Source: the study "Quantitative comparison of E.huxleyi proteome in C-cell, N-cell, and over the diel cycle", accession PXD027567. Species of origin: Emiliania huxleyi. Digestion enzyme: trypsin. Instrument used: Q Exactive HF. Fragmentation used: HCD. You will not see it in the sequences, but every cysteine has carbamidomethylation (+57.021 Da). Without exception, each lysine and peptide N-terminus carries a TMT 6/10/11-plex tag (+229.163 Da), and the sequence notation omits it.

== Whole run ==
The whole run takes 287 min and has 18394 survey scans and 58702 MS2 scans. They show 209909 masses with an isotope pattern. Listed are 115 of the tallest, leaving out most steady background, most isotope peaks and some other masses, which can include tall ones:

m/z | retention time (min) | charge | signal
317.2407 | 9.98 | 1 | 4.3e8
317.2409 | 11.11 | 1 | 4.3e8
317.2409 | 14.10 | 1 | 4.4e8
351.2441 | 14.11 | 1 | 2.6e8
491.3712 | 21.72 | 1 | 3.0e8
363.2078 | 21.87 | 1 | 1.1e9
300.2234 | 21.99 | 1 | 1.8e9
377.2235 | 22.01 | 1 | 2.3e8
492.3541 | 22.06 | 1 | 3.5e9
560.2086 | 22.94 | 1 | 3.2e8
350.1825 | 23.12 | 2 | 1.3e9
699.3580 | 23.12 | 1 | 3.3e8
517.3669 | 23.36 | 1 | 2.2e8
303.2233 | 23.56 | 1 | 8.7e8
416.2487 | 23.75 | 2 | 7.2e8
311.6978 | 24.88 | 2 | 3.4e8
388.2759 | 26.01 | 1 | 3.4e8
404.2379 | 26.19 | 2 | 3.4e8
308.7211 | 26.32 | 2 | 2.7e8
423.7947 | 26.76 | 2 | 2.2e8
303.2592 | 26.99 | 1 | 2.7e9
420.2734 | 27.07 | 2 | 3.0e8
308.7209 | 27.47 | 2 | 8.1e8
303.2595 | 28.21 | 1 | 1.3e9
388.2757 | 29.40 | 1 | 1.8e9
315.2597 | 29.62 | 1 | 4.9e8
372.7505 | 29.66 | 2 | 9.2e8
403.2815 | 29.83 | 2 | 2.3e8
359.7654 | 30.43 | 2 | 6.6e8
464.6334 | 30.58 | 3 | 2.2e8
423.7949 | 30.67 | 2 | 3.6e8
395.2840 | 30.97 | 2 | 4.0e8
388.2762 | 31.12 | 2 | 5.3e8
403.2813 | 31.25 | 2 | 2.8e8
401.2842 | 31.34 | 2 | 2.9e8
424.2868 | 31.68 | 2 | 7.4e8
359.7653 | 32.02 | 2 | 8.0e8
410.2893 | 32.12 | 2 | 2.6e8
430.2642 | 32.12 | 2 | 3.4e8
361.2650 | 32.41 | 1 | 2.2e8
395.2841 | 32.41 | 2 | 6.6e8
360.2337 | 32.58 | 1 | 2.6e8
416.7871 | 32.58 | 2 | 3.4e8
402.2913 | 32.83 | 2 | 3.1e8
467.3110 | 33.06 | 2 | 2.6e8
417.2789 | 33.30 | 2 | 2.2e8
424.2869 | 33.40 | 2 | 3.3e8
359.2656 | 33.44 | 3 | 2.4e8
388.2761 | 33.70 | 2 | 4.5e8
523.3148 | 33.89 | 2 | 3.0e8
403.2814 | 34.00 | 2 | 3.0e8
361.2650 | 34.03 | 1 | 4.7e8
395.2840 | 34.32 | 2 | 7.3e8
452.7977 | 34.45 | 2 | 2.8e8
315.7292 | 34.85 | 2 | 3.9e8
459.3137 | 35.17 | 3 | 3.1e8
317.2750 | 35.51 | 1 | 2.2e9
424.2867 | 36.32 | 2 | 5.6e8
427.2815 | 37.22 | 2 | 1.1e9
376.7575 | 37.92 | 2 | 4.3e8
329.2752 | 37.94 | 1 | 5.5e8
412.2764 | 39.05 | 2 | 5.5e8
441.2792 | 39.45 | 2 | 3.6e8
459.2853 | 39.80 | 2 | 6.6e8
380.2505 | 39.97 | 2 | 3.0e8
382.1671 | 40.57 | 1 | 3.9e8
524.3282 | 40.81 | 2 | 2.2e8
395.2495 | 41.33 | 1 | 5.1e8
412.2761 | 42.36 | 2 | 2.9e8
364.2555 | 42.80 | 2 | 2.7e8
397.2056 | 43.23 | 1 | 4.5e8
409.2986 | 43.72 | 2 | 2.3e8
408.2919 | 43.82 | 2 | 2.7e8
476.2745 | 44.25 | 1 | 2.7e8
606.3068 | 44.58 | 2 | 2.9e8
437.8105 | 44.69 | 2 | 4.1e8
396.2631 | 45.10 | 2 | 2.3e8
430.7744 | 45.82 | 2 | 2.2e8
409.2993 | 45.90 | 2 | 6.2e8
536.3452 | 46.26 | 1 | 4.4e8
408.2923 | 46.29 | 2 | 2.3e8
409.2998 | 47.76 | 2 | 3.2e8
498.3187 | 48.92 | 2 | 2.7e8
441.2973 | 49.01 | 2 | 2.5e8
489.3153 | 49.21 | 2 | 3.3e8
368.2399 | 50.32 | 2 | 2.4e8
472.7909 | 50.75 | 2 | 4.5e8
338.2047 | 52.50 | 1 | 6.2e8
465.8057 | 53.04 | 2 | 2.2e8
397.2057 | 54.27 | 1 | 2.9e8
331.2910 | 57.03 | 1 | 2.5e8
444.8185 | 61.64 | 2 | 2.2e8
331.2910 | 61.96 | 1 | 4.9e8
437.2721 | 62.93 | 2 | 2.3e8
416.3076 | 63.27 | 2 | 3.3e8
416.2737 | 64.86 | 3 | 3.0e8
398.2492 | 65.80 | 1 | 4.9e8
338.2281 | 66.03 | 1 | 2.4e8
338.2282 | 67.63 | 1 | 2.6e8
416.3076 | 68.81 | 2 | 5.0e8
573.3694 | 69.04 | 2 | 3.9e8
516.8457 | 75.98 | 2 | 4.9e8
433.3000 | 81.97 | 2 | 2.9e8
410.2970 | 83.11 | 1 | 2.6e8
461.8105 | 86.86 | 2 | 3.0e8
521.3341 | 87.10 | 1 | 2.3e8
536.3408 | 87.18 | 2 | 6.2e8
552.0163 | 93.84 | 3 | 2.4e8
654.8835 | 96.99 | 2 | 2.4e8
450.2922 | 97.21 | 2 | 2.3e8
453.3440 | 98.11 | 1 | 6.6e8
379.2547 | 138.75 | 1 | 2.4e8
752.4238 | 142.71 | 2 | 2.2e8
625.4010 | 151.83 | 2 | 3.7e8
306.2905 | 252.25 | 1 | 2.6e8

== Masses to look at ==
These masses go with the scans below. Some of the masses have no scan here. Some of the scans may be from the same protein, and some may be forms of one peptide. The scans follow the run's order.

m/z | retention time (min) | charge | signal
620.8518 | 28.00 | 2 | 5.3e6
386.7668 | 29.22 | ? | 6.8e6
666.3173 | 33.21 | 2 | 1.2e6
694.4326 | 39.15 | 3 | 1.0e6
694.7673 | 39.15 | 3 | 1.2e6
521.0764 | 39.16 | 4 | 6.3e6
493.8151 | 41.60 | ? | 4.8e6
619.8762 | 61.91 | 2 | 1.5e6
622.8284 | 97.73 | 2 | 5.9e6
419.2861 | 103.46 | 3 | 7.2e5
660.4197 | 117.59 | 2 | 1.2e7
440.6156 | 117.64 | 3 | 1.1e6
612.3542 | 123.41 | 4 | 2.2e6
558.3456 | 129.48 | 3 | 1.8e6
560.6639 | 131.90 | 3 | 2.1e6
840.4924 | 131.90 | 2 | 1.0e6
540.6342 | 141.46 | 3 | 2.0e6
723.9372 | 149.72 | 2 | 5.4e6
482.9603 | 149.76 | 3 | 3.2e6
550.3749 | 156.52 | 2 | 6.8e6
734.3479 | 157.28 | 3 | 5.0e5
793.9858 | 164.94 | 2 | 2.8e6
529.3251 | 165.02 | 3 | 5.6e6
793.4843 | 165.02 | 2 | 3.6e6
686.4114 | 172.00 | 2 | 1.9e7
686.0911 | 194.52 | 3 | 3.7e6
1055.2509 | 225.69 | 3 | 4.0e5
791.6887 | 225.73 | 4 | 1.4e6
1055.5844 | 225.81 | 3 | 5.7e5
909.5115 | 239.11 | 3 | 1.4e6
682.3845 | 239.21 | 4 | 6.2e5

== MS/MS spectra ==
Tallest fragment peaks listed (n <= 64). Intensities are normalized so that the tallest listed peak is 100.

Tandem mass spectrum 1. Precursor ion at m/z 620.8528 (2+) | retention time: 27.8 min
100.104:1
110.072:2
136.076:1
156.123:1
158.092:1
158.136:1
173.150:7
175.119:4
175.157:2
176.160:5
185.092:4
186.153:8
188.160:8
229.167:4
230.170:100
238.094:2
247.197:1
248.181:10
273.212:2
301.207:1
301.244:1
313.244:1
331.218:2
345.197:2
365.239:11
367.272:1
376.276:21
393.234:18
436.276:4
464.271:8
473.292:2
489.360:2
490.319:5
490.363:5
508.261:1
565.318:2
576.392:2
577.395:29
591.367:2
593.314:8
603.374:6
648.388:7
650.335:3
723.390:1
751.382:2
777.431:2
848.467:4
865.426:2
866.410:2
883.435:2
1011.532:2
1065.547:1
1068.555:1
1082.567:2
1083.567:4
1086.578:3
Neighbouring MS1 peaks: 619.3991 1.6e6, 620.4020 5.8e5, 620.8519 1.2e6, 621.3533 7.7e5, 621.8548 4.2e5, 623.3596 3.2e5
Matched peaks:
| m/z | ion |
|---|---|
| 376.276 | y1+ +K |
| 490.319 | y2+ +N |
| 591.367 | y3+ +T |
| 648.388 | y4+ +G |
| 777.431 | y5+ +E |
| 848.467 | y6+ +A |
| 393.234 | b1+ +Y |
| 464.271 | b2+ +A |
| 593.314 | b3+ +E |
| 650.335 | b4+ +G |
| 751.382 | b5+ +T |
| 865.426 | b6+ +N |
| 473.292 | y2-NH3+ |
| 365.239 | a1+ |
| 436.276 | a2+ |
| 565.318 | a3+ |
| 723.390 | a5+ |
| 136.076 | imm. Y |
| 230.170 | whole tag |
Proposed sequence: YAEGTNK (high)
Source protein: Citrate synthase (EMIHUDRAFT_467883, R1FBN4)

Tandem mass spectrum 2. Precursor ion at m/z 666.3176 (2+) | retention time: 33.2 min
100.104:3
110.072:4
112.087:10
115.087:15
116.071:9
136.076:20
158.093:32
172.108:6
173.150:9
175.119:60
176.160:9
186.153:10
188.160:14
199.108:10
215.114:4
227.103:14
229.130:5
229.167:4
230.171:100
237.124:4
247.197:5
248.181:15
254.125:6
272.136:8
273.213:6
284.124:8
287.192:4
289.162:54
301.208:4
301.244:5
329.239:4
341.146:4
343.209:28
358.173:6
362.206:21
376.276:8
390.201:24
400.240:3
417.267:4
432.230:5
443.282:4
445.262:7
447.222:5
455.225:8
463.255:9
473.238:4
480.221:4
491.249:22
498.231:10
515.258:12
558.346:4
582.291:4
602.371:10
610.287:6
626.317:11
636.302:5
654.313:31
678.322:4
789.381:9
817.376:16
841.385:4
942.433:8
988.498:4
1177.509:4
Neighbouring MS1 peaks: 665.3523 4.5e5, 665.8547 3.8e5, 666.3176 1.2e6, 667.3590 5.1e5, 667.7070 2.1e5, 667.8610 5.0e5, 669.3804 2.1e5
Matched peaks:
| m/z | ion |
|---|---|
| 175.119 | y1+ +R |
| 289.162 | y3+ +GG |
| 515.258 | y5+ +PE |
| 678.322 | y6+ +Y |
| 841.385 | y7+ +Y |
| 942.433 | y8+ +T |
| 390.201 | b1+ +C |
| 491.249 | b2+ +T |
| 654.313 | b3+ +Y |
| 817.376 | b4+ +Y |
| 158.093 | y1-NH3+ |
| 215.114 | y2-NH3+ |
| 272.136 | y3-NH3+ |
| 498.231 | y5-NH3+ |
| 473.238 | b2-H2O+ |
| 636.302 | b3-H2O+ |
| 362.206 | a1+ |
| 463.255 | a2+ |
| 626.317 | a3+ |
| 789.381 | a4+ |
| 199.108 | internal-PE-CO |
| 227.103 | internal-PE |
| 284.124 | internal-PEG |
| 341.146 | internal-PEGG |
| 112.087 | imm. R-NH3 |
| 136.076 | imm. Y |
| 230.171 | whole tag |
Proposed sequence: CTYYPEGGR (high)
Source protein: Citrate synthase (EMIHUDRAFT_467883, R1FBN4)

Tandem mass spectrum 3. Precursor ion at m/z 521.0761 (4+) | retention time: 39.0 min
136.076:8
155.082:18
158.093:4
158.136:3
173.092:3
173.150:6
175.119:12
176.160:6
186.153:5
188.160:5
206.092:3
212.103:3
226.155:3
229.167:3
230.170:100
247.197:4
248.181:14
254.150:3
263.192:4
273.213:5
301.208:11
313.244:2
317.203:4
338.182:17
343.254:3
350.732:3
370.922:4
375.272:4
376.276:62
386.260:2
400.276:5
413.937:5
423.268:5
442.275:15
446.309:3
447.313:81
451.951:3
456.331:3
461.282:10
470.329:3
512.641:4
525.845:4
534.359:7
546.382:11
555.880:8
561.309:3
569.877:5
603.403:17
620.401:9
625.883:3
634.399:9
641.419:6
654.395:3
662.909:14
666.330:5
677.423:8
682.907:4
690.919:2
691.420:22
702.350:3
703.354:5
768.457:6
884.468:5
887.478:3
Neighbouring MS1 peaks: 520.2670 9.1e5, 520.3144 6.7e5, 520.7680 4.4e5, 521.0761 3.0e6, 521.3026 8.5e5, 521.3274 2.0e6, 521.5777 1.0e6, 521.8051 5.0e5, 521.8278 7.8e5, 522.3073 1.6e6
Matched peaks:
| m/z | ion |
|---|---|
| 376.276 | y1+ +K |
| 447.313 | y2+ +A |
| 546.382 | y3+ +V |
| 603.403 | y4+ +G |
| 350.732 | y5++ +P |
| 470.329 | b4++ |
| 534.359 | b6++ +AG |
| 569.877 | b7++ +A |
| 634.399 | b8++ +E |
| 423.268 | b8+++ |
| 662.909 | b9++ +G |
| 442.275 | b9+++ |
| 691.420 | b10++ +G |
| 461.282 | b10+++ |
| 768.457 | b12++ +PG |
| 512.641 | b12+++ |
| 525.845 | b6-NH3++ |
| 625.883 | b8-NH3++ |
| 654.395 | b9-NH3++ |
| 682.907 | b10-NH3++ |
| 155.082 | internal-GP |
| 212.103 | internal-GGP |
| 254.150 | internal-PGV |
| 230.170 | whole tag |
Proposed sequence: RKPVAGAEGGPGVAK (high)
Source protein: Sm protein B (EHUX00137_LOCUS17266, A0A7S3SAN0)

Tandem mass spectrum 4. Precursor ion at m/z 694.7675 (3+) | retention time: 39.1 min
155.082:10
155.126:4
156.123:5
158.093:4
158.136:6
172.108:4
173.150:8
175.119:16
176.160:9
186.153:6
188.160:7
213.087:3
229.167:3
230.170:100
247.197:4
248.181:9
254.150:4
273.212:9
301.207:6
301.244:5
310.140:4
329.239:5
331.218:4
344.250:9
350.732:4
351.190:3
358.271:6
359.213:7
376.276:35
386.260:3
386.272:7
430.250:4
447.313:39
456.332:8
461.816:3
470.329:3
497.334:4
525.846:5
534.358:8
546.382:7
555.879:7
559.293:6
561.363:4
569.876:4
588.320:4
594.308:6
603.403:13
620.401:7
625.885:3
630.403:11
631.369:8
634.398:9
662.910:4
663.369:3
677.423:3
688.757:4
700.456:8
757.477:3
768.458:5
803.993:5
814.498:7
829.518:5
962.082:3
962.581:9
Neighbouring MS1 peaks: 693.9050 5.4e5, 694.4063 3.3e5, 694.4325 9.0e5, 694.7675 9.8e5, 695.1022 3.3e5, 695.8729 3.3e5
Matched peaks:
| m/z | ion |
|---|---|
| 376.276 | y1+ +K |
| 447.313 | y2+ +A |
| 546.382 | y3+ +V |
| 603.403 | y4+ +G |
| 700.456 | y5+ +P |
| 350.732 | y5++ |
| 757.477 | y6+ +G |
| 814.498 | y7+ +G |
| 386.272 | b1+ +R |
| 470.329 | b4++ +KPV |
| 534.358 | b6++ +AG |
| 569.876 | b7++ +A |
| 634.398 | b8++ +E |
| 662.910 | b9++ +G |
| 768.458 | b12++ +GPG |
| 461.816 | b4-NH3++ |
| 497.334 | b5-NH3++ |
| 525.846 | b6-NH3++ |
| 561.363 | b7-NH3++ |
| 625.885 | b8-NH3++ |
| 688.757 | parent-NH3+++ |
| 254.150 | internal-PGV |
| 230.170 | whole tag |
Proposed sequence: RKPVAGAEGGPGVAK via the M+1 peak (high)
Source protein: Sm protein B (EHUX00137_LOCUS17266, A0A7S3SAN0)

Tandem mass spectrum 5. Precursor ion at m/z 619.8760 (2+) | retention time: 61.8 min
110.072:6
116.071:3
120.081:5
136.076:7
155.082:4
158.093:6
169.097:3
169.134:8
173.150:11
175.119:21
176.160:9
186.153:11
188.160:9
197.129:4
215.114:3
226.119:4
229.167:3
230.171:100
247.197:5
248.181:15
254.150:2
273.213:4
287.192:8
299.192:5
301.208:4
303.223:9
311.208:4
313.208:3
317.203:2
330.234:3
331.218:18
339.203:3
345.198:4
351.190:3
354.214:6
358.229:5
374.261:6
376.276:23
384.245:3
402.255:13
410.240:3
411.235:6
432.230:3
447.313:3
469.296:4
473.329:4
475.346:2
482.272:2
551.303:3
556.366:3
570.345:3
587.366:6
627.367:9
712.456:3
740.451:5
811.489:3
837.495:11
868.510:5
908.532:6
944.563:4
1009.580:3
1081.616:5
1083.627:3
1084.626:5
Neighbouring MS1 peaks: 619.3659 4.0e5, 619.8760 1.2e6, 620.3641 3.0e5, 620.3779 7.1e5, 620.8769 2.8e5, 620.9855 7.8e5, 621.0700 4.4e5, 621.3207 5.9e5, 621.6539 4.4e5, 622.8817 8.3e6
Matched peaks:
| m/z | ion |
|---|---|
| 175.119 | y1+ +R |
| 837.495 | y9+ |
| 908.532 | y10+ +A |
| 331.218 | b1+ +T |
| 402.255 | b2+ +A |
| 570.345 | b4+ +PA |
| 627.367 | b5+ +G |
| 740.451 | b6+ +L |
| 811.489 | b7+ +A |
| 868.510 | b8+ +G |
| 158.093 | y1-NH3+ |
| 354.214 | y3-NH3+ |
| 411.235 | y4-NH3+ |
| 482.272 | y5-NH3+ |
| 384.245 | b2-H2O+ |
| 303.223 | a1+ |
| 374.261 | a2+ |
| 712.456 | a6+ |
| 226.119 | internal-PAG |
| 254.150 | internal-GPV |
| 339.203 | internal-PAGL |
| 410.240 | internal-PAGLA |
| 230.171 | whole tag |
Proposed sequence: TAPAGLAGPVR (high)
Source protein: Sm protein B (EHUX00137_LOCUS17266, A0A7S3SAN0)

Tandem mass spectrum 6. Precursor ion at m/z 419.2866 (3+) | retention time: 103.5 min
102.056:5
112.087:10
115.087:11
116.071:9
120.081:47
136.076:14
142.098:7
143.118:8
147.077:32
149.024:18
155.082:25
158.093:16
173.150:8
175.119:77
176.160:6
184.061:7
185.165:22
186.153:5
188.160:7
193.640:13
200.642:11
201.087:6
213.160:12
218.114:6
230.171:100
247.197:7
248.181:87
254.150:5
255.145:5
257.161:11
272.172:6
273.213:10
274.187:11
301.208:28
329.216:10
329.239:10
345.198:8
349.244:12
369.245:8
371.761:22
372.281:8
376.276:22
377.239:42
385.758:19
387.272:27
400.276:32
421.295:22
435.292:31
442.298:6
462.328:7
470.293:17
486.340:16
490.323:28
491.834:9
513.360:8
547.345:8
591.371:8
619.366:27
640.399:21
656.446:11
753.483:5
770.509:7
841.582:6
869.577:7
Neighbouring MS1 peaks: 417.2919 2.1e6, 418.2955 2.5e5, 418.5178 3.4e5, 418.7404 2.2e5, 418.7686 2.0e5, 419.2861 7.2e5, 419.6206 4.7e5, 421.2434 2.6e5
Matched peaks:
| m/z | ion |
|---|---|
| 175.119 | y1+ +R |
| 274.187 | y2+ +V |
| 387.272 | y3+ +L |
| 486.340 | y4+ +V |
| 656.446 | y6+ +GL |
| 193.640 | b1++ +R |
| 329.216 | b4++ +TLG |
| 770.509 | b5+ +L |
| 385.758 | b5++ |
| 869.577 | b6+ +V |
| 435.292 | b6++ |
| 491.834 | b7++ +L |
| 158.093 | y1-NH3+ |
| 257.161 | y2-NH3+ |
| 470.293 | b2-NH3+ |
| 640.399 | b4-NH3+ |
| 753.483 | b5-NH3+ |
| 841.582 | a6+ |
| 112.087 | imm. R-NH3 |
| 230.171 | whole tag |
Proposed sequence: RTLGLVLVR (high)
Source protein: Sm protein B (EHUX00137_LOCUS17266, A0A7S3SAN0)

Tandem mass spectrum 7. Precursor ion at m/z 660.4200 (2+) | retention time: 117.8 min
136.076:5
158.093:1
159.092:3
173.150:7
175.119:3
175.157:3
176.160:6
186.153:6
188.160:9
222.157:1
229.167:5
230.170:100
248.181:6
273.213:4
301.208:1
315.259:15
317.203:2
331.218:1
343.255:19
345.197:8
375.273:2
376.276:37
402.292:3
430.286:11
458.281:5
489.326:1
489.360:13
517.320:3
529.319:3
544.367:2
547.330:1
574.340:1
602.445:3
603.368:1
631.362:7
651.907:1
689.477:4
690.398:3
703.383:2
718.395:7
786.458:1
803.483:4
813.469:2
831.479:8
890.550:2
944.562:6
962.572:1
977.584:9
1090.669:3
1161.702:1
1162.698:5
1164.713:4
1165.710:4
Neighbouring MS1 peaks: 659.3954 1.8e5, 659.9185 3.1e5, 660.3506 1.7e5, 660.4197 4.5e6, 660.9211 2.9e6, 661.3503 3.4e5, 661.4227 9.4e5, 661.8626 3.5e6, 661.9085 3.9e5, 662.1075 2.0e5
Matched peaks:
| m/z | ion |
|---|---|
| 376.276 | y1+ +K |
| 489.360 | y2+ +L |
| 602.445 | y3+ +L |
| 689.477 | y4+ +S |
| 890.550 | y6+ +SN |
| 977.584 | y7+ +S |
| 343.255 | b1+ +L |
| 430.286 | b2+ +S |
| 517.320 | b3+ +S |
| 631.362 | b4+ +N |
| 718.395 | b5+ +S |
| 831.479 | b6+ +L |
| 944.562 | b7+ +L |
| 813.469 | b6-H2O+ |
| 315.259 | a1+ |
| 402.292 | a2+ |
| 489.326 | a3+ |
| 603.368 | a4+ |
| 690.398 | a5+ |
| 803.483 | a6+ |
| 651.907 | parent-NH3++ |
| 230.170 | whole tag |
Proposed sequence: LSSNSLLK (high)
Source protein: Citrate synthase (EMIHUDRAFT_467883, R1FBN4)

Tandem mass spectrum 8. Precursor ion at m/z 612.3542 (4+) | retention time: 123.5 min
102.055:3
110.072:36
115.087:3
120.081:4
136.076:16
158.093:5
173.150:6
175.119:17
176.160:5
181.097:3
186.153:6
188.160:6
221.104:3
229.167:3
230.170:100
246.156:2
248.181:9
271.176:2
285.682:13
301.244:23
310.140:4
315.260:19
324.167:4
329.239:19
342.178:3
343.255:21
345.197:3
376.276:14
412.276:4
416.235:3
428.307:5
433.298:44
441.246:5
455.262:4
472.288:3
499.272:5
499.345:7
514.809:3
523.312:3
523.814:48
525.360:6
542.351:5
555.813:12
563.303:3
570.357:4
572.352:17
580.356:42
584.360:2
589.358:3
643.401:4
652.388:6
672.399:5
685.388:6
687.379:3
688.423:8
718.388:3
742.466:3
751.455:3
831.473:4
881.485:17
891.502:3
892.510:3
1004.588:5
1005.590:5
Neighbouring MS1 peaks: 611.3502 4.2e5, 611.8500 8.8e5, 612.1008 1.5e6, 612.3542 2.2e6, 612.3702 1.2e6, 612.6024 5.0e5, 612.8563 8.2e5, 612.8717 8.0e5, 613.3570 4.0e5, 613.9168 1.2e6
Matched peaks:
| m/z | ion |
|---|---|
| 376.276 | y1+ +K |
| 433.298 | y2+ +G |
| 570.357 | y3+ +H |
| 285.682 | y3++ |
| 329.239 | b1+ +V |
| 428.307 | b2+ +V |
| 542.351 | b3+ +N |
| 643.401 | b4+ +T |
| 742.466 | b5+ +V |
| 301.244 | a1+ |
| 102.055 | imm. E |
| 110.072 | imm. H |
| 136.076 | imm. Y |
| 230.170 | whole tag |
Proposed sequence: VVNTVYQVM(ox)PGVLTEHGK via the M+1 peak (low); VVNTVYQVMP(ox)GVLTEHGK via the M+1 peak (very low)
Source protein: Citrate synthase (EMIHUDRAFT_467883, R1FBN4), if the peptide is right

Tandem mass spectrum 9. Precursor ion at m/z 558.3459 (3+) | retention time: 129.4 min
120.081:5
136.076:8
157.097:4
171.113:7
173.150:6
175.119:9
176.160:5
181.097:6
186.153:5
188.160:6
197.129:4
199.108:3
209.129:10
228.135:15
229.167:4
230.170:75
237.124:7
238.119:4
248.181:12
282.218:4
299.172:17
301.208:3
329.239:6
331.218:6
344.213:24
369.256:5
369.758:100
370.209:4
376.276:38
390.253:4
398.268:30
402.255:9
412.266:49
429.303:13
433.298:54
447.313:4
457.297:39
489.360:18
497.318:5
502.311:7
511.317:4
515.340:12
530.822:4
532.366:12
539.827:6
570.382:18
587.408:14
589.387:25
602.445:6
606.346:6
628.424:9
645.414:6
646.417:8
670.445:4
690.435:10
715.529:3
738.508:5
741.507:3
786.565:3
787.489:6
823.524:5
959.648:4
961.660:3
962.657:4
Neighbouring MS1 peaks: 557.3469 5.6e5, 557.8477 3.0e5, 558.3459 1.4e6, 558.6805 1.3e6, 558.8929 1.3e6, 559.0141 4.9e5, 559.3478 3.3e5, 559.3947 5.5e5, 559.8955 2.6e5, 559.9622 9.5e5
Matched peaks: none
Proposed sequence: no reliable match

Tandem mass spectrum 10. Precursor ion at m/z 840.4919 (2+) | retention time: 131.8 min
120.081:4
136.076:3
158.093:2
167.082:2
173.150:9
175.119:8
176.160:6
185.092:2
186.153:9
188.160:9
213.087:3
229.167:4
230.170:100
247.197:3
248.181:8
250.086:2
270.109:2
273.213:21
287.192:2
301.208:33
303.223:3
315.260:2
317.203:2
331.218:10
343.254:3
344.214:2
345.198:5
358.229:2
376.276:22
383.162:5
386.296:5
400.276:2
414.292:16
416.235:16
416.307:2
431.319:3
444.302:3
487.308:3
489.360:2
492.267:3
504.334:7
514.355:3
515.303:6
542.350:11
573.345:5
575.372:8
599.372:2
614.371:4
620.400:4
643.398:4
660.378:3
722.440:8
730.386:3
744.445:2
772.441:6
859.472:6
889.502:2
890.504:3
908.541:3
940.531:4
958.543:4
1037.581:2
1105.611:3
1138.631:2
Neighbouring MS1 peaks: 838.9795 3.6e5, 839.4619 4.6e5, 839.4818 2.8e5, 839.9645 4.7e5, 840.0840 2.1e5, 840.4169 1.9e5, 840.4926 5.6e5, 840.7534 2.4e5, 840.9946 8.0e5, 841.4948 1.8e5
Matched peaks:
| m/z | ion |
|---|---|
| 376.276 | y1+ +K |
| 504.334 | y2+ +Q |
| 575.372 | y3+ +A |
| 722.440 | y4+ +F |
| 908.541 | y6+ +SV |
| 1037.581 | y7+ +E |
| 1138.631 | y8+ +T |
| 301.208 | b1+ +A |
| 414.292 | b2+ +L |
| 542.350 | b3+ +Q |
| 643.398 | b4+ +T |
| 772.441 | b5+ +E |
| 859.472 | b6+ +S |
| 958.543 | b7+ +V |
| 1105.611 | b8+ +F |
| 487.308 | y2-NH3+ |
| 940.531 | b7-H2O+ |
| 273.213 | a1+ |
| 386.296 | a2+ |
| 514.355 | a3+ |
| 744.445 | a5+ |
| 120.081 | imm. F |
| 230.170 | whole tag |
Proposed sequence: ALQTESVFAQK (high)
Source protein: Citrate synthase (EMIHUDRAFT_467883, R1FBN4)

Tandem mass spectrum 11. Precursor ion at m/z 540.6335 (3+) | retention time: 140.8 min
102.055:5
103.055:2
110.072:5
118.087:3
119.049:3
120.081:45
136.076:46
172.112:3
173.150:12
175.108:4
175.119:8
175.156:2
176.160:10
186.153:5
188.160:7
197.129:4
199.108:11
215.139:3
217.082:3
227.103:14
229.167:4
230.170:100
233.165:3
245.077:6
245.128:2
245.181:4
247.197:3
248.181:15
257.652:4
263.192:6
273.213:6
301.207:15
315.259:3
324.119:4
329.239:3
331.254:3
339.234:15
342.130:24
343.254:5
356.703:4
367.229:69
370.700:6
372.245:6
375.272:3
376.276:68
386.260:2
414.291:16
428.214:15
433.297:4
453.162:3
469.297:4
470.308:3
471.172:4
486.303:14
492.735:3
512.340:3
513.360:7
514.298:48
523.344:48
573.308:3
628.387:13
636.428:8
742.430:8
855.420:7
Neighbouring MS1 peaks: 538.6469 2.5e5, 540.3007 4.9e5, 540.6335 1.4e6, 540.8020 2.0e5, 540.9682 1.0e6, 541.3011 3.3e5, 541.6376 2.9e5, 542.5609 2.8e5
Matched peaks:
| m/z | ion |
|---|---|
| 376.276 | y1+ +K |
| 523.344 | y2+ +F |
| 636.428 | y3+ +L |
| 367.229 | b1+ +H |
| 514.298 | b2+ +F |
| 257.652 | b2++ |
| 370.700 | b4++ +PE |
| 855.420 | b5+ +D |
| 428.214 | b5++ |
| 492.735 | b6++ +E |
| 339.234 | a1+ |
| 486.303 | a2+ |
| 199.108 | internal-PE-CO |
| 217.082 | internal-ED-CO |
| 227.103 | internal-PE |
| 245.077 | internal-ED |
| 245.128 | internal-FP |
| 324.119 | internal-PED-H2O |
| 342.130 | internal-PED |
| 471.172 | internal-PEDE |
| 102.055 | imm. E |
| 110.072 | imm. H |
| 120.081 | imm. F |
| 230.170 | whole tag |
Proposed sequence: HFPEDELFK (high)
Source protein: Citrate synthase (EMIHUDRAFT_467883, R1FBN4)

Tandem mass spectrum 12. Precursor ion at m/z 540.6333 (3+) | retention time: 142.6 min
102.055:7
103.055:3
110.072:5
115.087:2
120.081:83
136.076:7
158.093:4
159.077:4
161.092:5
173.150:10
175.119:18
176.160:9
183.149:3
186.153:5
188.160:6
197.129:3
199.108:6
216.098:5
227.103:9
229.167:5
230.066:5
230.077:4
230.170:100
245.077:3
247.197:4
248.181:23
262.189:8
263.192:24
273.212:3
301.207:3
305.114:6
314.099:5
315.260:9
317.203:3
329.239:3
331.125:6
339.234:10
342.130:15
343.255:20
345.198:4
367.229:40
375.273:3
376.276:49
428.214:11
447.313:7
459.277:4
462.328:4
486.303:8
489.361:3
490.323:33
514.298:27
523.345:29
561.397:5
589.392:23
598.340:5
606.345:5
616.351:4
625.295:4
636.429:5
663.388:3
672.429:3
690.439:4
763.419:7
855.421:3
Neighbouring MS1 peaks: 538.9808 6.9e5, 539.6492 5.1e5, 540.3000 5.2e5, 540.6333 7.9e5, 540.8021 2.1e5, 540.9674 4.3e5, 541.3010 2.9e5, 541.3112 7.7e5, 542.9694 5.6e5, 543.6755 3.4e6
Same precursor as scan 11, but 2 min later. Recurring here: that scan's b1+, b2+, b5+, b5++, y1+, y2+ and y3+.
Matched peaks:
| m/z | ion |
|---|---|
| 376.276 | y1+ +K |
| 523.345 | y2+ +F |
| 636.429 | y3+ +L |
| 367.229 | b1+ +H |
| 514.298 | b2+ +F |
| 855.421 | b5+ +PED |
| 428.214 | b5++ |
| 339.234 | a1+ |
| 486.303 | a2+ |
| 342.130 | internal-PED |
| 102.055 | imm. E |
| 110.072 | imm. H |
| 120.081 | imm. F |
| 230.170 | whole tag |
Proposed sequence: HFPEDELFK (high)
Source protein: Citrate synthase (EMIHUDRAFT_467883, R1FBN4)

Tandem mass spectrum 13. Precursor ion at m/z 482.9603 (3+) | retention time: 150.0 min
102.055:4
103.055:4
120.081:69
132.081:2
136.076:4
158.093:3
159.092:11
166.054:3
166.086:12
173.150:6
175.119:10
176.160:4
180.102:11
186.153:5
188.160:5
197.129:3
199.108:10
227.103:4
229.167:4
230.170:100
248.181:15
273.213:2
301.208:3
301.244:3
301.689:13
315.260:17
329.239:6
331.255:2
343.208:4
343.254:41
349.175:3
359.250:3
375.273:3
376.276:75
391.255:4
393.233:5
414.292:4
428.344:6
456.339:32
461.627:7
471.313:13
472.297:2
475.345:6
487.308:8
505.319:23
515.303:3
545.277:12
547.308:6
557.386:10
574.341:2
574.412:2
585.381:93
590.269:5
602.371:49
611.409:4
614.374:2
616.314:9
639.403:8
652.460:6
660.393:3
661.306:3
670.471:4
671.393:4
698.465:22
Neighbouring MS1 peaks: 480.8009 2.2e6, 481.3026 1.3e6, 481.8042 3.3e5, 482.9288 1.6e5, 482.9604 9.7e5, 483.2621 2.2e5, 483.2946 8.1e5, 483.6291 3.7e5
Matched peaks:
| m/z | ion |
|---|---|
| 376.276 | y1+ +K |
| 505.319 | y2+ +E |
| 602.371 | y3+ +P |
| 301.689 | y3++ |
| 343.254 | b1+ +L |
| 456.339 | b2+ +I |
| 585.381 | b3+ +E |
| 698.465 | b4+ +L |
| 359.250 | y1-NH3+ |
| 487.308 | y2-H2O+ |
| 315.260 | a1+ |
| 428.344 | a2+ |
| 557.386 | a3+ |
| 670.471 | a4+ |
| 461.627 | parent-CH4SO+++ |
| 199.108 | internal-PE-CO |
| 227.103 | internal-PE |
| 102.055 | imm. E |
| 230.170 | whole tag |
Proposed sequence: LIELM(ox)PEK (fairly high)
Source protein: Citrate synthase (EMIHUDRAFT_467883, R1FBN4)

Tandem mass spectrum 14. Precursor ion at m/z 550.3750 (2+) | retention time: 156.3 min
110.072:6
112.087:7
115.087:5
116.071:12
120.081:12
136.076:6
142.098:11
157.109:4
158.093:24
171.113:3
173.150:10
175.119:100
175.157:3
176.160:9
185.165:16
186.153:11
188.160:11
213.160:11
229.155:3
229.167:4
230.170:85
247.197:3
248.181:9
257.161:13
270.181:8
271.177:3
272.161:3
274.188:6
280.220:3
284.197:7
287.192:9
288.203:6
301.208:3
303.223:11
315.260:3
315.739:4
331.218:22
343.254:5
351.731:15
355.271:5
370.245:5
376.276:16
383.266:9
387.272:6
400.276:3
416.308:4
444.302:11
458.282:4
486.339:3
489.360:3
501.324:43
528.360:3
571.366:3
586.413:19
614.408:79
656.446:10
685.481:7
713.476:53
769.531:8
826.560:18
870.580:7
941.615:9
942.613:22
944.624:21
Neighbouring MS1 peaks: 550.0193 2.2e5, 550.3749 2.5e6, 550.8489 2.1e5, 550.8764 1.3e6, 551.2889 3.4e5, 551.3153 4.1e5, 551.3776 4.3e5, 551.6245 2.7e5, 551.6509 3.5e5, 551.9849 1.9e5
Compared with scan 6, this peptide measures about 156.10 Da lighter. Shared peaks include that scan's y1+, y2+, y3+, y4+ and y6+. Moved by the same mass: that scan's b5+ to 614.408 (b4+ here), b6+ to 713.476 (b5+ here).
Matched peaks:
| m/z | ion |
|---|---|
| 175.119 | y1+ +R |
| 274.188 | y2+ +V |
| 387.272 | y3+ +L |
| 486.339 | y4+ +V |
| 656.446 | y6+ +GL |
| 769.531 | y7+ +L |
| 331.218 | b1+ +T |
| 444.302 | b2+ +L |
| 501.324 | b3+ +G |
| 614.408 | b4+ +L |
| 713.476 | b5+ +V |
| 826.560 | b6+ +L |
| 157.109 | y1-H2O+ |
| 158.093 | y1-NH3+ |
| 257.161 | y2-NH3+ |
| 370.245 | y3-NH3+ |
| 303.223 | a1+ |
| 416.308 | a2+ |
| 586.413 | a4+ |
| 685.481 | a5+ |
| 171.113 | internal-LG |
| 185.165 | internal-LV-CO |
| 213.160 | internal-LV |
| 270.181 | internal-GLV |
| 284.197 | internal-LGL |
| 383.266 | internal-LGLV |
| 112.087 | imm. R-NH3 |
| 230.170 | whole tag |
Proposed sequence: TLGLVLVR (high)
Source protein: Sm protein B (EHUX00137_LOCUS17266, A0A7S3SAN0)

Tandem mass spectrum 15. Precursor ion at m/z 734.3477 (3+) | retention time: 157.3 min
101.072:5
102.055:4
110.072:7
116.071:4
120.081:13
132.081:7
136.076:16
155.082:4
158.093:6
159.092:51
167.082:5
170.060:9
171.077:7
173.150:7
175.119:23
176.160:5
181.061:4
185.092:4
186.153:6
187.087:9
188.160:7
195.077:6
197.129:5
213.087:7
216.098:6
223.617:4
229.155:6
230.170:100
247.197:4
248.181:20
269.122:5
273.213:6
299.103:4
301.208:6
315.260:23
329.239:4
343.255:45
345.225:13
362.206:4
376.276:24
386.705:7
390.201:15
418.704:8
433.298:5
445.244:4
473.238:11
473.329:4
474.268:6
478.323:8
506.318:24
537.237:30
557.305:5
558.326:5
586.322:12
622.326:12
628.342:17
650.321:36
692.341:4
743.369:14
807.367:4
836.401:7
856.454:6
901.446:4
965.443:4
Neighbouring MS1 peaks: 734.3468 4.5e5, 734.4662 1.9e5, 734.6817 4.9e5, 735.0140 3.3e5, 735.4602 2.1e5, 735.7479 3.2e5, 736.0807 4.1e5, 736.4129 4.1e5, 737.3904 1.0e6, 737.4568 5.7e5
Matched peaks:
| m/z | ion |
|---|---|
| 175.119 | y1+ +R |
| 345.225 | y3+ +GI |
| 474.268 | y4+ +E |
| 692.341 | y6+ +AM(ox) |
| 807.367 | y7+ +D |
| 390.201 | b1+ +C |
| 537.237 | b2+ +M(ox) |
| 650.321 | b3+ +L |
| 836.401 | b4+ +W |
| 965.443 | b5+ +E |
| 158.093 | y1-NH3+ |
| 557.305 | y5-CH4SO+ |
| 628.342 | y6-CH4SO+ |
| 743.369 | y7-CH4SO+ |
| 856.454 | y8-CH4SO+ |
| 473.238 | b2-CH4SO+ |
| 586.322 | b3-CH4SO+ |
| 901.446 | b5-CH4SO+ |
| 362.206 | a1+ |
| 622.326 | a3+ |
| 101.072 | imm. Q |
| 102.055 | imm. E |
| 159.092 | imm. W |
| 230.170 | whole tag |
Proposed sequence: CM(ox)LWETSQLDAM(ox)EGIR (high)
Source protein: Citrate synthase (EMIHUDRAFT_467883, R1FBN4)

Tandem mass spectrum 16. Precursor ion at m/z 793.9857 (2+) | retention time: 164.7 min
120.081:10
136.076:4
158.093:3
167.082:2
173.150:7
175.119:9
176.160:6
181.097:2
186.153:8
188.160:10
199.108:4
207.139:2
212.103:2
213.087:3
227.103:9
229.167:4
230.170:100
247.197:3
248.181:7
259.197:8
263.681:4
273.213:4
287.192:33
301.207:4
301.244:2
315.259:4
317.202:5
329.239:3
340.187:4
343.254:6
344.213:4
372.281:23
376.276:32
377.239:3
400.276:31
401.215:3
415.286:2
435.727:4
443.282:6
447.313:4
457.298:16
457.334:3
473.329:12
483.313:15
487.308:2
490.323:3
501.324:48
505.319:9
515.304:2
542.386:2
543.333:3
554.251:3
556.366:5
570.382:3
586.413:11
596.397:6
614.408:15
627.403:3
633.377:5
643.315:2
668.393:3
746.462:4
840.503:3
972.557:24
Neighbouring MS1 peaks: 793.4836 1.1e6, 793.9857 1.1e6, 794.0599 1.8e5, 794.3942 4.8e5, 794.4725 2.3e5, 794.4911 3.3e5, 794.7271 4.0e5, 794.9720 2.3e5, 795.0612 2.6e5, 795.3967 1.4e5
Matched peaks:
| m/z | ion |
|---|---|
| 376.276 | y1+ +K |
| 505.319 | y2+ +E |
| 633.377 | y3+ +Q |
| 746.462 | y4+ +L |
| 972.557 | y6+ +PE |
| 287.192 | b1+ +G |
| 400.276 | b2+ +L |
| 501.324 | b3+ +T |
| 614.408 | b4+ +I |
| 840.503 | b6+ +PE |
| 487.308 | y2-H2O+ |
| 483.313 | b3-H2O+ |
| 596.397 | b4-H2O+ |
| 259.197 | a1+ |
| 372.281 | a2+ |
| 473.329 | a3+ |
| 586.413 | a4+ |
| 199.108 | internal-PE-CO |
| 227.103 | internal-PE |
| 340.187 | internal-IPE |
| 230.170 | whole tag |
Proposed sequence: GLTIPELQEK via the M+1 peak (high)
Source protein: Citrate synthase (EMIHUDRAFT_467883, R1FBN4)

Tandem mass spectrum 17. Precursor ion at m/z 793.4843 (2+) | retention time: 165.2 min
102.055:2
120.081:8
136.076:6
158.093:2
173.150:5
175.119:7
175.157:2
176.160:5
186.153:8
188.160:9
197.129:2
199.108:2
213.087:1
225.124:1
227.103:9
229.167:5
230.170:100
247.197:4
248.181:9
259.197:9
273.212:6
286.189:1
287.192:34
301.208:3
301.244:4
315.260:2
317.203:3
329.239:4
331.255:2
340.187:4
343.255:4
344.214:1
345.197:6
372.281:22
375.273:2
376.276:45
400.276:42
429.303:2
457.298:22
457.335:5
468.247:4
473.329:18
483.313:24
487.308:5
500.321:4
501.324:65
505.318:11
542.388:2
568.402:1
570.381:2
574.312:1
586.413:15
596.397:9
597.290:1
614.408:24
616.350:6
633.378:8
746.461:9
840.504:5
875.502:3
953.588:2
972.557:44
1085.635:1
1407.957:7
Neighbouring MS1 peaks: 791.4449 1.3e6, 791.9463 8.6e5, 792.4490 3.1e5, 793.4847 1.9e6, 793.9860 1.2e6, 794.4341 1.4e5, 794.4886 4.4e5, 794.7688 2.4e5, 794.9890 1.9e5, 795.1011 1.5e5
Matched peaks:
| m/z | ion |
|---|---|
| 376.276 | y1+ +K |
| 505.318 | y2+ +E |
| 633.378 | y3+ +Q |
| 746.461 | y4+ +L |
| 875.502 | y5+ +E |
| 972.557 | y6+ +P |
| 1085.635 | y7+ +I |
| 287.192 | b1+ +G |
| 400.276 | b2+ +L |
| 501.324 | b3+ +T |
| 614.408 | b4+ +I |
| 840.504 | b6+ +PE |
| 953.588 | b7+ +L |
| 487.308 | y2-H2O+ |
| 616.350 | y3-NH3+ |
| 483.313 | b3-H2O+ |
| 596.397 | b4-H2O+ |
| 259.197 | a1+ |
| 372.281 | a2+ |
| 473.329 | a3+ |
| 586.413 | a4+ |
| 199.108 | internal-PE-CO |
| 227.103 | internal-PE |
| 340.187 | internal-IPE |
| 468.247 | internal-PELQ |
| 597.290 | internal-PELQE |
| 102.055 | imm. E |
| 230.170 | whole tag |
Proposed sequence: GLTIPELQEK (high)
Source protein: Citrate synthase (EMIHUDRAFT_467883, R1FBN4)

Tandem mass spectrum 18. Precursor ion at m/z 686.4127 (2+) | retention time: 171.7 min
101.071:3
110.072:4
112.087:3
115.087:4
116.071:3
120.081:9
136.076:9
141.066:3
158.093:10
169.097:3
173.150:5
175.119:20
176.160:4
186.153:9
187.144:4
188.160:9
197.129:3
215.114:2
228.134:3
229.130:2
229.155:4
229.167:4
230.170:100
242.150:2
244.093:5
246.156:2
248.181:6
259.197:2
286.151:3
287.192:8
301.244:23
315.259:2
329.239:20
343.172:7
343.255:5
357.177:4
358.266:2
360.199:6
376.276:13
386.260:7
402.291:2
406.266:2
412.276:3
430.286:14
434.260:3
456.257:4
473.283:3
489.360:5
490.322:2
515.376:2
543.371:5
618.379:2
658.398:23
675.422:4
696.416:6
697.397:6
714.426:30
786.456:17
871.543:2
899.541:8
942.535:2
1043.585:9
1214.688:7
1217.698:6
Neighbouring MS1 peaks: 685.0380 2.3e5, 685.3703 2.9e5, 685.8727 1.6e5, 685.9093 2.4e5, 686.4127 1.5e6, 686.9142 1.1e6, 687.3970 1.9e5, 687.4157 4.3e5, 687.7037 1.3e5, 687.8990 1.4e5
Matched peaks:
| m/z | ion |
|---|---|
| 175.119 | y1+ +R |
| 246.156 | y2+ +A |
| 360.199 | y4+ +GG |
| 473.283 | y5+ +I |
| 714.426 | y7+ +QL |
| 942.535 | y9+ +ID |
| 1043.585 | y10+ +T |
| 329.239 | b1+ +V |
| 430.286 | b2+ +T |
| 543.371 | b3+ +I |
| 658.398 | b4+ +D |
| 786.456 | b5+ +Q |
| 899.541 | b6+ +L |
| 158.093 | y1-NH3+ |
| 229.130 | y2-NH3+ |
| 286.151 | y3-NH3+ |
| 343.172 | y4-NH3+ |
| 456.257 | y5-NH3+ |
| 697.397 | y7-NH3+ |
| 412.276 | b2-H2O+ |
| 301.244 | a1+ |
| 402.291 | a2+ |
| 515.376 | a3+ |
| 871.543 | a6+ |
| 228.134 | internal-IGG |
| 242.150 | internal-QL |
| 244.093 | internal-DQ |
| 357.177 | internal-IDQ |
| 101.071 | imm. Q |
| 112.087 | imm. R-NH3 |
| 230.170 | whole tag |
Proposed sequence: VTIDQLIGGAR (high)
Source protein: Citrate synthase (EMIHUDRAFT_467883, R1FBN4)

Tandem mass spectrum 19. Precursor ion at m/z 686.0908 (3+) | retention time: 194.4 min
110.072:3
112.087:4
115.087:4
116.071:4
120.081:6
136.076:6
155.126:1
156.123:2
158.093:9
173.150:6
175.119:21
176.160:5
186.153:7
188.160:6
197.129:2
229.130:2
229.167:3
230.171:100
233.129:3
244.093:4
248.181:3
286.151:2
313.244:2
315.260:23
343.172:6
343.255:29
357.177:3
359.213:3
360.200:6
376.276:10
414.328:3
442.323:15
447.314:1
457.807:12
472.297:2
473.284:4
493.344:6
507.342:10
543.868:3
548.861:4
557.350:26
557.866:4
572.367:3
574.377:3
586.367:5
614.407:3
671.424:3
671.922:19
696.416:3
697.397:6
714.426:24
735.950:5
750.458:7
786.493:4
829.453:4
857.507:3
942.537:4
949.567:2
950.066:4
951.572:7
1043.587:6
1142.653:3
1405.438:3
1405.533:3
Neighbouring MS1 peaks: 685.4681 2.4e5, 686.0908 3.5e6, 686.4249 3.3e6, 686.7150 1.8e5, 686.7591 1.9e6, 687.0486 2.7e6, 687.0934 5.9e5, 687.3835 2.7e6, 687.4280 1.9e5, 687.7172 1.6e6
Compared with scan 18, the neutral mass is about 684.44 Da heavier. The peaks in common include that scan's y1+, y4+, y5+, y7+, y9+ and y10+.
Matched peaks:
| m/z | ion |
|---|---|
| 175.119 | y1+ +R |
| 360.200 | y4+ +GGA |
| 473.284 | y5+ +I |
| 586.367 | y6+ +L |
| 714.426 | y7+ +Q |
| 829.453 | y8+ +D |
| 942.537 | y9+ +I |
| 1043.587 | y10+ +T |
| 1142.653 | y11+ +V |
| 750.458 | y12++ +K |
| 857.507 | y14++ +VD |
| 343.255 | b1+ +I |
| 442.323 | b2+ +V |
| 557.350 | b3+ +D |
| 457.807 | b4++ +K |
| 507.342 | b5++ +V |
| 557.866 | b6++ +T |
| 614.407 | b7++ +I |
| 671.922 | b8++ +D |
| 735.950 | b9++ +Q |
| 158.093 | y1-NH3+ |
| 229.130 | y2-NH3+ |
| 286.151 | y3-NH3+ |
| 343.172 | y4-NH3+ |
| 697.397 | y7-NH3+ |
| 548.861 | b6-H2O++ |
| 315.260 | a1+ |
| 414.328 | a2+ |
| 244.093 | internal-DQ |
| 357.177 | internal-IDQ |
| 112.087 | imm. R-NH3 |
| 230.171 | whole tag |
Proposed sequence: IVDKVTIDQLIGGAR (high)
Source protein: Citrate synthase (EMIHUDRAFT_467883, R1FBN4)

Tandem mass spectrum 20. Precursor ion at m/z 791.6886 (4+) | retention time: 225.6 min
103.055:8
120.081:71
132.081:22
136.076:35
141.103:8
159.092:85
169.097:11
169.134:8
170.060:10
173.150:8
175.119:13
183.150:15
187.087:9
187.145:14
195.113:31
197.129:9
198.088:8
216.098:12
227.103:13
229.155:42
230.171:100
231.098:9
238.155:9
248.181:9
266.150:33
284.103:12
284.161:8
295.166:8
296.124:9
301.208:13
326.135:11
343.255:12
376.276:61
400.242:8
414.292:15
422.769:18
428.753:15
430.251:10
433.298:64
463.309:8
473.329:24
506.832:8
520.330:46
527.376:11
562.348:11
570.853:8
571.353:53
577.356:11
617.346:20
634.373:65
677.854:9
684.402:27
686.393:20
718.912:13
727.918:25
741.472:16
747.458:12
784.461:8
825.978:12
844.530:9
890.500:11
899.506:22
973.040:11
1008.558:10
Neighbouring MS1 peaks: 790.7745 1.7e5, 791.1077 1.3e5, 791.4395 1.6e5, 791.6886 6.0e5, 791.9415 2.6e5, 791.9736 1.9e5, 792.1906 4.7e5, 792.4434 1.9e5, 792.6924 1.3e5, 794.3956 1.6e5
Matched peaks:
| m/z | ion |
|---|---|
| 376.276 | y1+ +K |
| 433.298 | y2+ +G |
| 520.330 | y3+ +S |
| 634.373 | y4+ +N |
| 747.458 | y5+ +L |
| 301.208 | b1+ +A |
| 430.251 | b2+ +E |
| 844.530 | b4+ +GK |
| 422.769 | b4++ |
| 571.353 | b7++ +PVT |
| 684.402 | b9++ +PE |
| 727.918 | b10++ +S |
| 784.461 | b11++ +I |
| 899.506 | b13++ +TE |
| 973.040 | b14++ +F |
| 1008.558 | b15++ +A |
| 617.346 | y4-NH3+ |
| 562.348 | b7-H2O++ |
| 718.912 | b10-H2O++ |
| 825.978 | b12-H2O++ |
| 890.500 | b13-H2O++ |
| 169.134 | internal-PV-CO |
| 197.129 | internal-PV |
| 198.088 | internal-NT-H2O |
| 216.098 | internal-NT |
| 227.103 | internal-PE |
| 231.098 | internal-TE |
| 120.081 | imm. F |
| 159.092 | imm. W |
| 230.171 | whole tag |
Proposed sequence: AEGKPVTPESITEFAWNTLNSGK (high)
Source protein: Citrate synthase (EMIHUDRAFT_467883, R1FBN4)

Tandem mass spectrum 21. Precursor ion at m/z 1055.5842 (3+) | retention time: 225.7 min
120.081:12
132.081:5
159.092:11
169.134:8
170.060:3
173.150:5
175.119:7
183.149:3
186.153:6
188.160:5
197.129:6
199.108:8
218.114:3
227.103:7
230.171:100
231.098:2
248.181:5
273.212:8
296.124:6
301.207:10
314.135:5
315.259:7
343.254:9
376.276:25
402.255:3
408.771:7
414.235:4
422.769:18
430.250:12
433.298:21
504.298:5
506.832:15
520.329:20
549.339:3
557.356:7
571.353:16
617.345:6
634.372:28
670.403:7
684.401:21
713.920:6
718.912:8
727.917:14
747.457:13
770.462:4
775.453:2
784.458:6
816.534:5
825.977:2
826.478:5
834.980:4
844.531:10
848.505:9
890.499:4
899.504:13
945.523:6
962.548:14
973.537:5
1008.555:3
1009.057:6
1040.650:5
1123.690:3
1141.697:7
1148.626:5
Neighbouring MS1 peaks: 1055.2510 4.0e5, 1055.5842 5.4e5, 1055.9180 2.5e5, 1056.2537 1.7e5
Matched peaks:
| m/z | ion |
|---|---|
| 376.276 | y1+ +K |
| 433.298 | y2+ +G |
| 520.329 | y3+ +S |
| 634.372 | y4+ +N |
| 747.457 | y5+ +L |
| 848.505 | y6+ +T |
| 962.548 | y7+ +N |
| 1148.626 | y8+ +W |
| 301.207 | b1+ +A |
| 430.250 | b2+ +E |
| 844.531 | b4+ +GK |
| 422.769 | b4++ |
| 1040.650 | b6+ +PV |
| 1141.697 | b7+ +T |
| 571.353 | b7++ |
| 684.401 | b9++ +PE |
| 727.917 | b10++ +S |
| 784.458 | b11++ +I |
| 834.980 | b12++ +T |
| 899.504 | b13++ +E |
| 1008.555 | b15++ +FA |
| 617.345 | y4-NH3+ |
| 945.523 | y7-NH3+ |
| 1123.690 | b7-H2O+ |
| 718.912 | b10-H2O++ |
| 775.453 | b11-H2O++ |
| 825.977 | b12-H2O++ |
| 890.499 | b13-H2O++ |
| 273.212 | a1+ |
| 402.255 | a2+ |
| 816.534 | a4+ |
| 169.134 | internal-PV-CO |
| 197.129 | internal-PV |
| 199.108 | internal-TP |
| 227.103 | internal-PE |
| 231.098 | internal-TE |
| 296.124 | internal-PES-H2O |
| 314.135 | internal-PES |
| 120.081 | imm. F |
| 159.092 | imm. W |
| 230.171 | whole tag |
| 826.478 | b12-H2O++ iso1 |
| 1009.057 | b15++ iso1 |
Proposed sequence: AEGKPVTPESITEFAWNTLNSGK via the M+1 peak (high)
Source protein: Citrate synthase (EMIHUDRAFT_467883, R1FBN4)

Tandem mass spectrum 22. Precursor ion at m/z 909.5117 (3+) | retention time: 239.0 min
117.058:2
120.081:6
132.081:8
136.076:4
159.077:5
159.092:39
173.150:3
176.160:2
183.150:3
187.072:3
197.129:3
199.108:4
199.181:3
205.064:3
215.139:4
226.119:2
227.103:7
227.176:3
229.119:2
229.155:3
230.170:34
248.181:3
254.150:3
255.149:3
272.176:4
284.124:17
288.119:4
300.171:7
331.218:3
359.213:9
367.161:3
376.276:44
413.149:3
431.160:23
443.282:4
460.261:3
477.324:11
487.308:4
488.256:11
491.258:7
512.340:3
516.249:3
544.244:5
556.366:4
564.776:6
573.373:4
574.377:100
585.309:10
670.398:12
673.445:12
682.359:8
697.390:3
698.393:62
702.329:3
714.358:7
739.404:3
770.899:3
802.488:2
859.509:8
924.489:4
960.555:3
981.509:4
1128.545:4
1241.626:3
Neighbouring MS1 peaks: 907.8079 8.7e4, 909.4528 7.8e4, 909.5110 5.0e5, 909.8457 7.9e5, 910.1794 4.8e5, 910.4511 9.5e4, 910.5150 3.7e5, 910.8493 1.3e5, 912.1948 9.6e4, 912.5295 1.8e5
Matched peaks:
| m/z | ion |
|---|---|
| 376.276 | y1+ +K |
| 477.324 | y2+ +T |
| 574.377 | y3+ +P |
| 673.445 | y4+ +V |
| 802.488 | y5+ +E |
| 859.509 | y6+ +G |
| 960.555 | y7+ +T |
| 359.213 | b1+ +E |
| 488.256 | b2+ +E |
| 585.309 | b3+ +P |
| 698.393 | b4+ +I |
| 924.489 | b6+ +PE |
| 981.509 | b7+ +G |
| 1128.545 | b8+ +M(ox) |
| 1241.626 | b9+ +L |
| 556.366 | y3-H2O+ |
| 331.218 | a1+ |
| 460.261 | a2+ |
| 670.398 | a4+ |
| 159.077 | internal-TG |
| 187.072 | internal-EG |
| 197.129 | internal-VP |
| 199.108 | internal-PT |
| 199.181 | internal-LL-CO |
| 205.064 | internal-GM(ox) |
| 215.139 | internal-LT |
| 227.103 | internal-EP |
| 227.176 | internal-LL |
| 229.119 | internal-EV |
| 272.176 | internal-LW-CO |
| 284.124 | internal-PEG |
| 288.119 | internal-TGE |
| 300.171 | internal-LW |
| 431.160 | internal-PEGM(ox) |
| 544.244 | internal-PEGM(ox)L |
| 159.092 | imm. W |
| 230.170 | whole tag |
Proposed sequence: EEPIPEGM(ox)LWLLLTGEVPTK (high)
Source protein: Citrate synthase (EMIHUDRAFT_467883, R1FBN4)

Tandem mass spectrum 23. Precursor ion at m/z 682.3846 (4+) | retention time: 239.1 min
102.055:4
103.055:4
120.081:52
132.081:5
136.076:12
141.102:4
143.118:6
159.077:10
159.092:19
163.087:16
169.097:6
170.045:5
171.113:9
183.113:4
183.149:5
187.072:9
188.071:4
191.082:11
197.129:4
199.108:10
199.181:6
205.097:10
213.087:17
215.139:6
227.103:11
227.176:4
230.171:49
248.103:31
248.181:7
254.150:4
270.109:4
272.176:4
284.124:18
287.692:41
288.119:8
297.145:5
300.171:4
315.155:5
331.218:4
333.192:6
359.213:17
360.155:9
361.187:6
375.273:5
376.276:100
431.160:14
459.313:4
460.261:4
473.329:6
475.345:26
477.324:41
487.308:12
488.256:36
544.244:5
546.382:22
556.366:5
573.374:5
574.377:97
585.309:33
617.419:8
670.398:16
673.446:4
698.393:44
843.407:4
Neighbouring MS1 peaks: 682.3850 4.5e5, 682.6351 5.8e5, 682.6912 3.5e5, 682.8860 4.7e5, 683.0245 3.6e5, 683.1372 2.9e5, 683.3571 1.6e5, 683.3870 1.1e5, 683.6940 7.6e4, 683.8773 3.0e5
Same neutral mass as scan 22, in a different charge state and at about the same time. Shared peaks include scan 22's b1+, b2+, b3+, b4+, y1+, y2+, y3+ and y4+.
Matched peaks:
| m/z | ion |
|---|---|
| 376.276 | y1+ +K |
| 477.324 | y2+ +T |
| 574.377 | y3+ +P |
| 287.692 | y3++ |
| 673.446 | y4+ +V |
| 359.213 | b1+ +E |
| 488.256 | b2+ +E |
| 585.309 | b3+ +P |
| 698.393 | b4+ +I |
| 459.313 | y2-H2O+ |
| 556.366 | y3-H2O+ |
| 331.218 | a1+ |
| 460.261 | a2+ |
| 670.398 | a4+ |
| 159.077 | internal-TG |
| 171.113 | internal-PT-CO |
| 187.072 | internal-EG |
| 197.129 | internal-VP |
| 199.108 | internal-PT |
| 199.181 | internal-LL-CO |
| 215.139 | internal-LT |
| 227.103 | internal-EP |
| 227.176 | internal-LL |
| 270.109 | internal-TGE-H2O |
| 272.176 | internal-LW-CO |
| 284.124 | internal-PEG |
| 288.119 | internal-TGE |
| 300.171 | internal-LW |
| 431.160 | internal-PEGM(ox) |
| 544.244 | internal-PEGM(ox)L |
| 102.055 | imm. E |
| 159.092 | imm. W |
| 230.171 | whole tag |
Proposed sequence: EEPIPEGM(ox)LWLLLTGEVPTK (fairly high)
Source protein: Citrate synthase (EMIHUDRAFT_467883, R1FBN4)

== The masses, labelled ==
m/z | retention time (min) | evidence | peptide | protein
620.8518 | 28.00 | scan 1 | YAEGTNK | Citrate synthase (R1FBN4)
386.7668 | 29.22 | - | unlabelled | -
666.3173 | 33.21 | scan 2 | CTYYPEGGR | Citrate synthase (R1FBN4)
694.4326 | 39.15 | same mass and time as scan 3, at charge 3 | RKPVAGAEGGPGVAK | Sm protein B (A0A7S3SAN0)
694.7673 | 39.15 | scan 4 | RKPVAGAEGGPGVAK via the M+1 peak | Sm protein B (A0A7S3SAN0)
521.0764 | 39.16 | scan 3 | RKPVAGAEGGPGVAK | Sm protein B (A0A7S3SAN0)
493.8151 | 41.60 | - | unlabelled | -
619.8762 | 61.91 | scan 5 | TAPAGLAGPVR | Sm protein B (A0A7S3SAN0)
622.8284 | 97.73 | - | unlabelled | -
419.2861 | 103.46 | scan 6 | RTLGLVLVR | Sm protein B (A0A7S3SAN0)
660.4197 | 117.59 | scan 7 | LSSNSLLK | Citrate synthase (R1FBN4)
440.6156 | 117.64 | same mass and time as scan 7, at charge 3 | LSSNSLLK | Citrate synthase (R1FBN4)
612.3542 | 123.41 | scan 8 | VVNTVYQVM(ox)PGVLTEHGK via the M+1 peak (only a guess) | Citrate synthase (R1FBN4), if the peptide is right
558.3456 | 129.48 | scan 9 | unlabelled | -
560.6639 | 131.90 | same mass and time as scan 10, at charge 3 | ALQTESVFAQK | Citrate synthase (R1FBN4)
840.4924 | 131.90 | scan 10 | ALQTESVFAQK | Citrate synthase (R1FBN4)
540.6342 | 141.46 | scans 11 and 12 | HFPEDELFK | Citrate synthase (R1FBN4)
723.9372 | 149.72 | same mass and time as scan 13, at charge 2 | LIELM(ox)PEK | Citrate synthase (R1FBN4)
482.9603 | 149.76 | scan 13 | LIELM(ox)PEK | Citrate synthase (R1FBN4)
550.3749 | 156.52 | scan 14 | TLGLVLVR | Sm protein B (A0A7S3SAN0)
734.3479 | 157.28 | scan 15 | CM(ox)LWETSQLDAM(ox)EGIR | Citrate synthase (R1FBN4)
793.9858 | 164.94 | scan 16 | GLTIPELQEK via the M+1 peak | Citrate synthase (R1FBN4)
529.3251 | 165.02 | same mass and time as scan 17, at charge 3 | GLTIPELQEK | Citrate synthase (R1FBN4)
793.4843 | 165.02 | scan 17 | GLTIPELQEK | Citrate synthase (R1FBN4)
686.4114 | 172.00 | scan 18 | VTIDQLIGGAR | Citrate synthase (R1FBN4)
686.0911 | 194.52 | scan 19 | IVDKVTIDQLIGGAR | Citrate synthase (R1FBN4)
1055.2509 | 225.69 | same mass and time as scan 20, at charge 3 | AEGKPVTPESITEFAWNTLNSGK | Citrate synthase (R1FBN4)
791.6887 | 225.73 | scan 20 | AEGKPVTPESITEFAWNTLNSGK | Citrate synthase (R1FBN4)
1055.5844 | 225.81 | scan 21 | AEGKPVTPESITEFAWNTLNSGK via the M+1 peak | Citrate synthase (R1FBN4)
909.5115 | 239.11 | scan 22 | EEPIPEGM(ox)LWLLLTGEVPTK | Citrate synthase (R1FBN4)
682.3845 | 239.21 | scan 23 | EEPIPEGM(ox)LWLLLTGEVPTK | Citrate synthase (R1FBN4)

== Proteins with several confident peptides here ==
- Scans 1, 2, 7, 10, 11, 12, 13, 15, 16, 17, 18, 19, 20, 21, 22 and 23: 12 peptides of Citrate synthase (EMIHUDRAFT_467883, R1FBN4). These scans cover residues 20-27, 30-37, 52-66, 70-85, 88-97, 110-129, 172-189, 217-225, 305-327 and 354-362 of its 456 residues. Scan 8 may belong here too.
- Scans 3, 4, 5, 6 and 14: 4 peptides of Sm protein B (EHUX00137_LOCUS17266, A0A7S3SAN0). These scans cover residues 88-96, 115-129 and 141-151 of its 194 residues.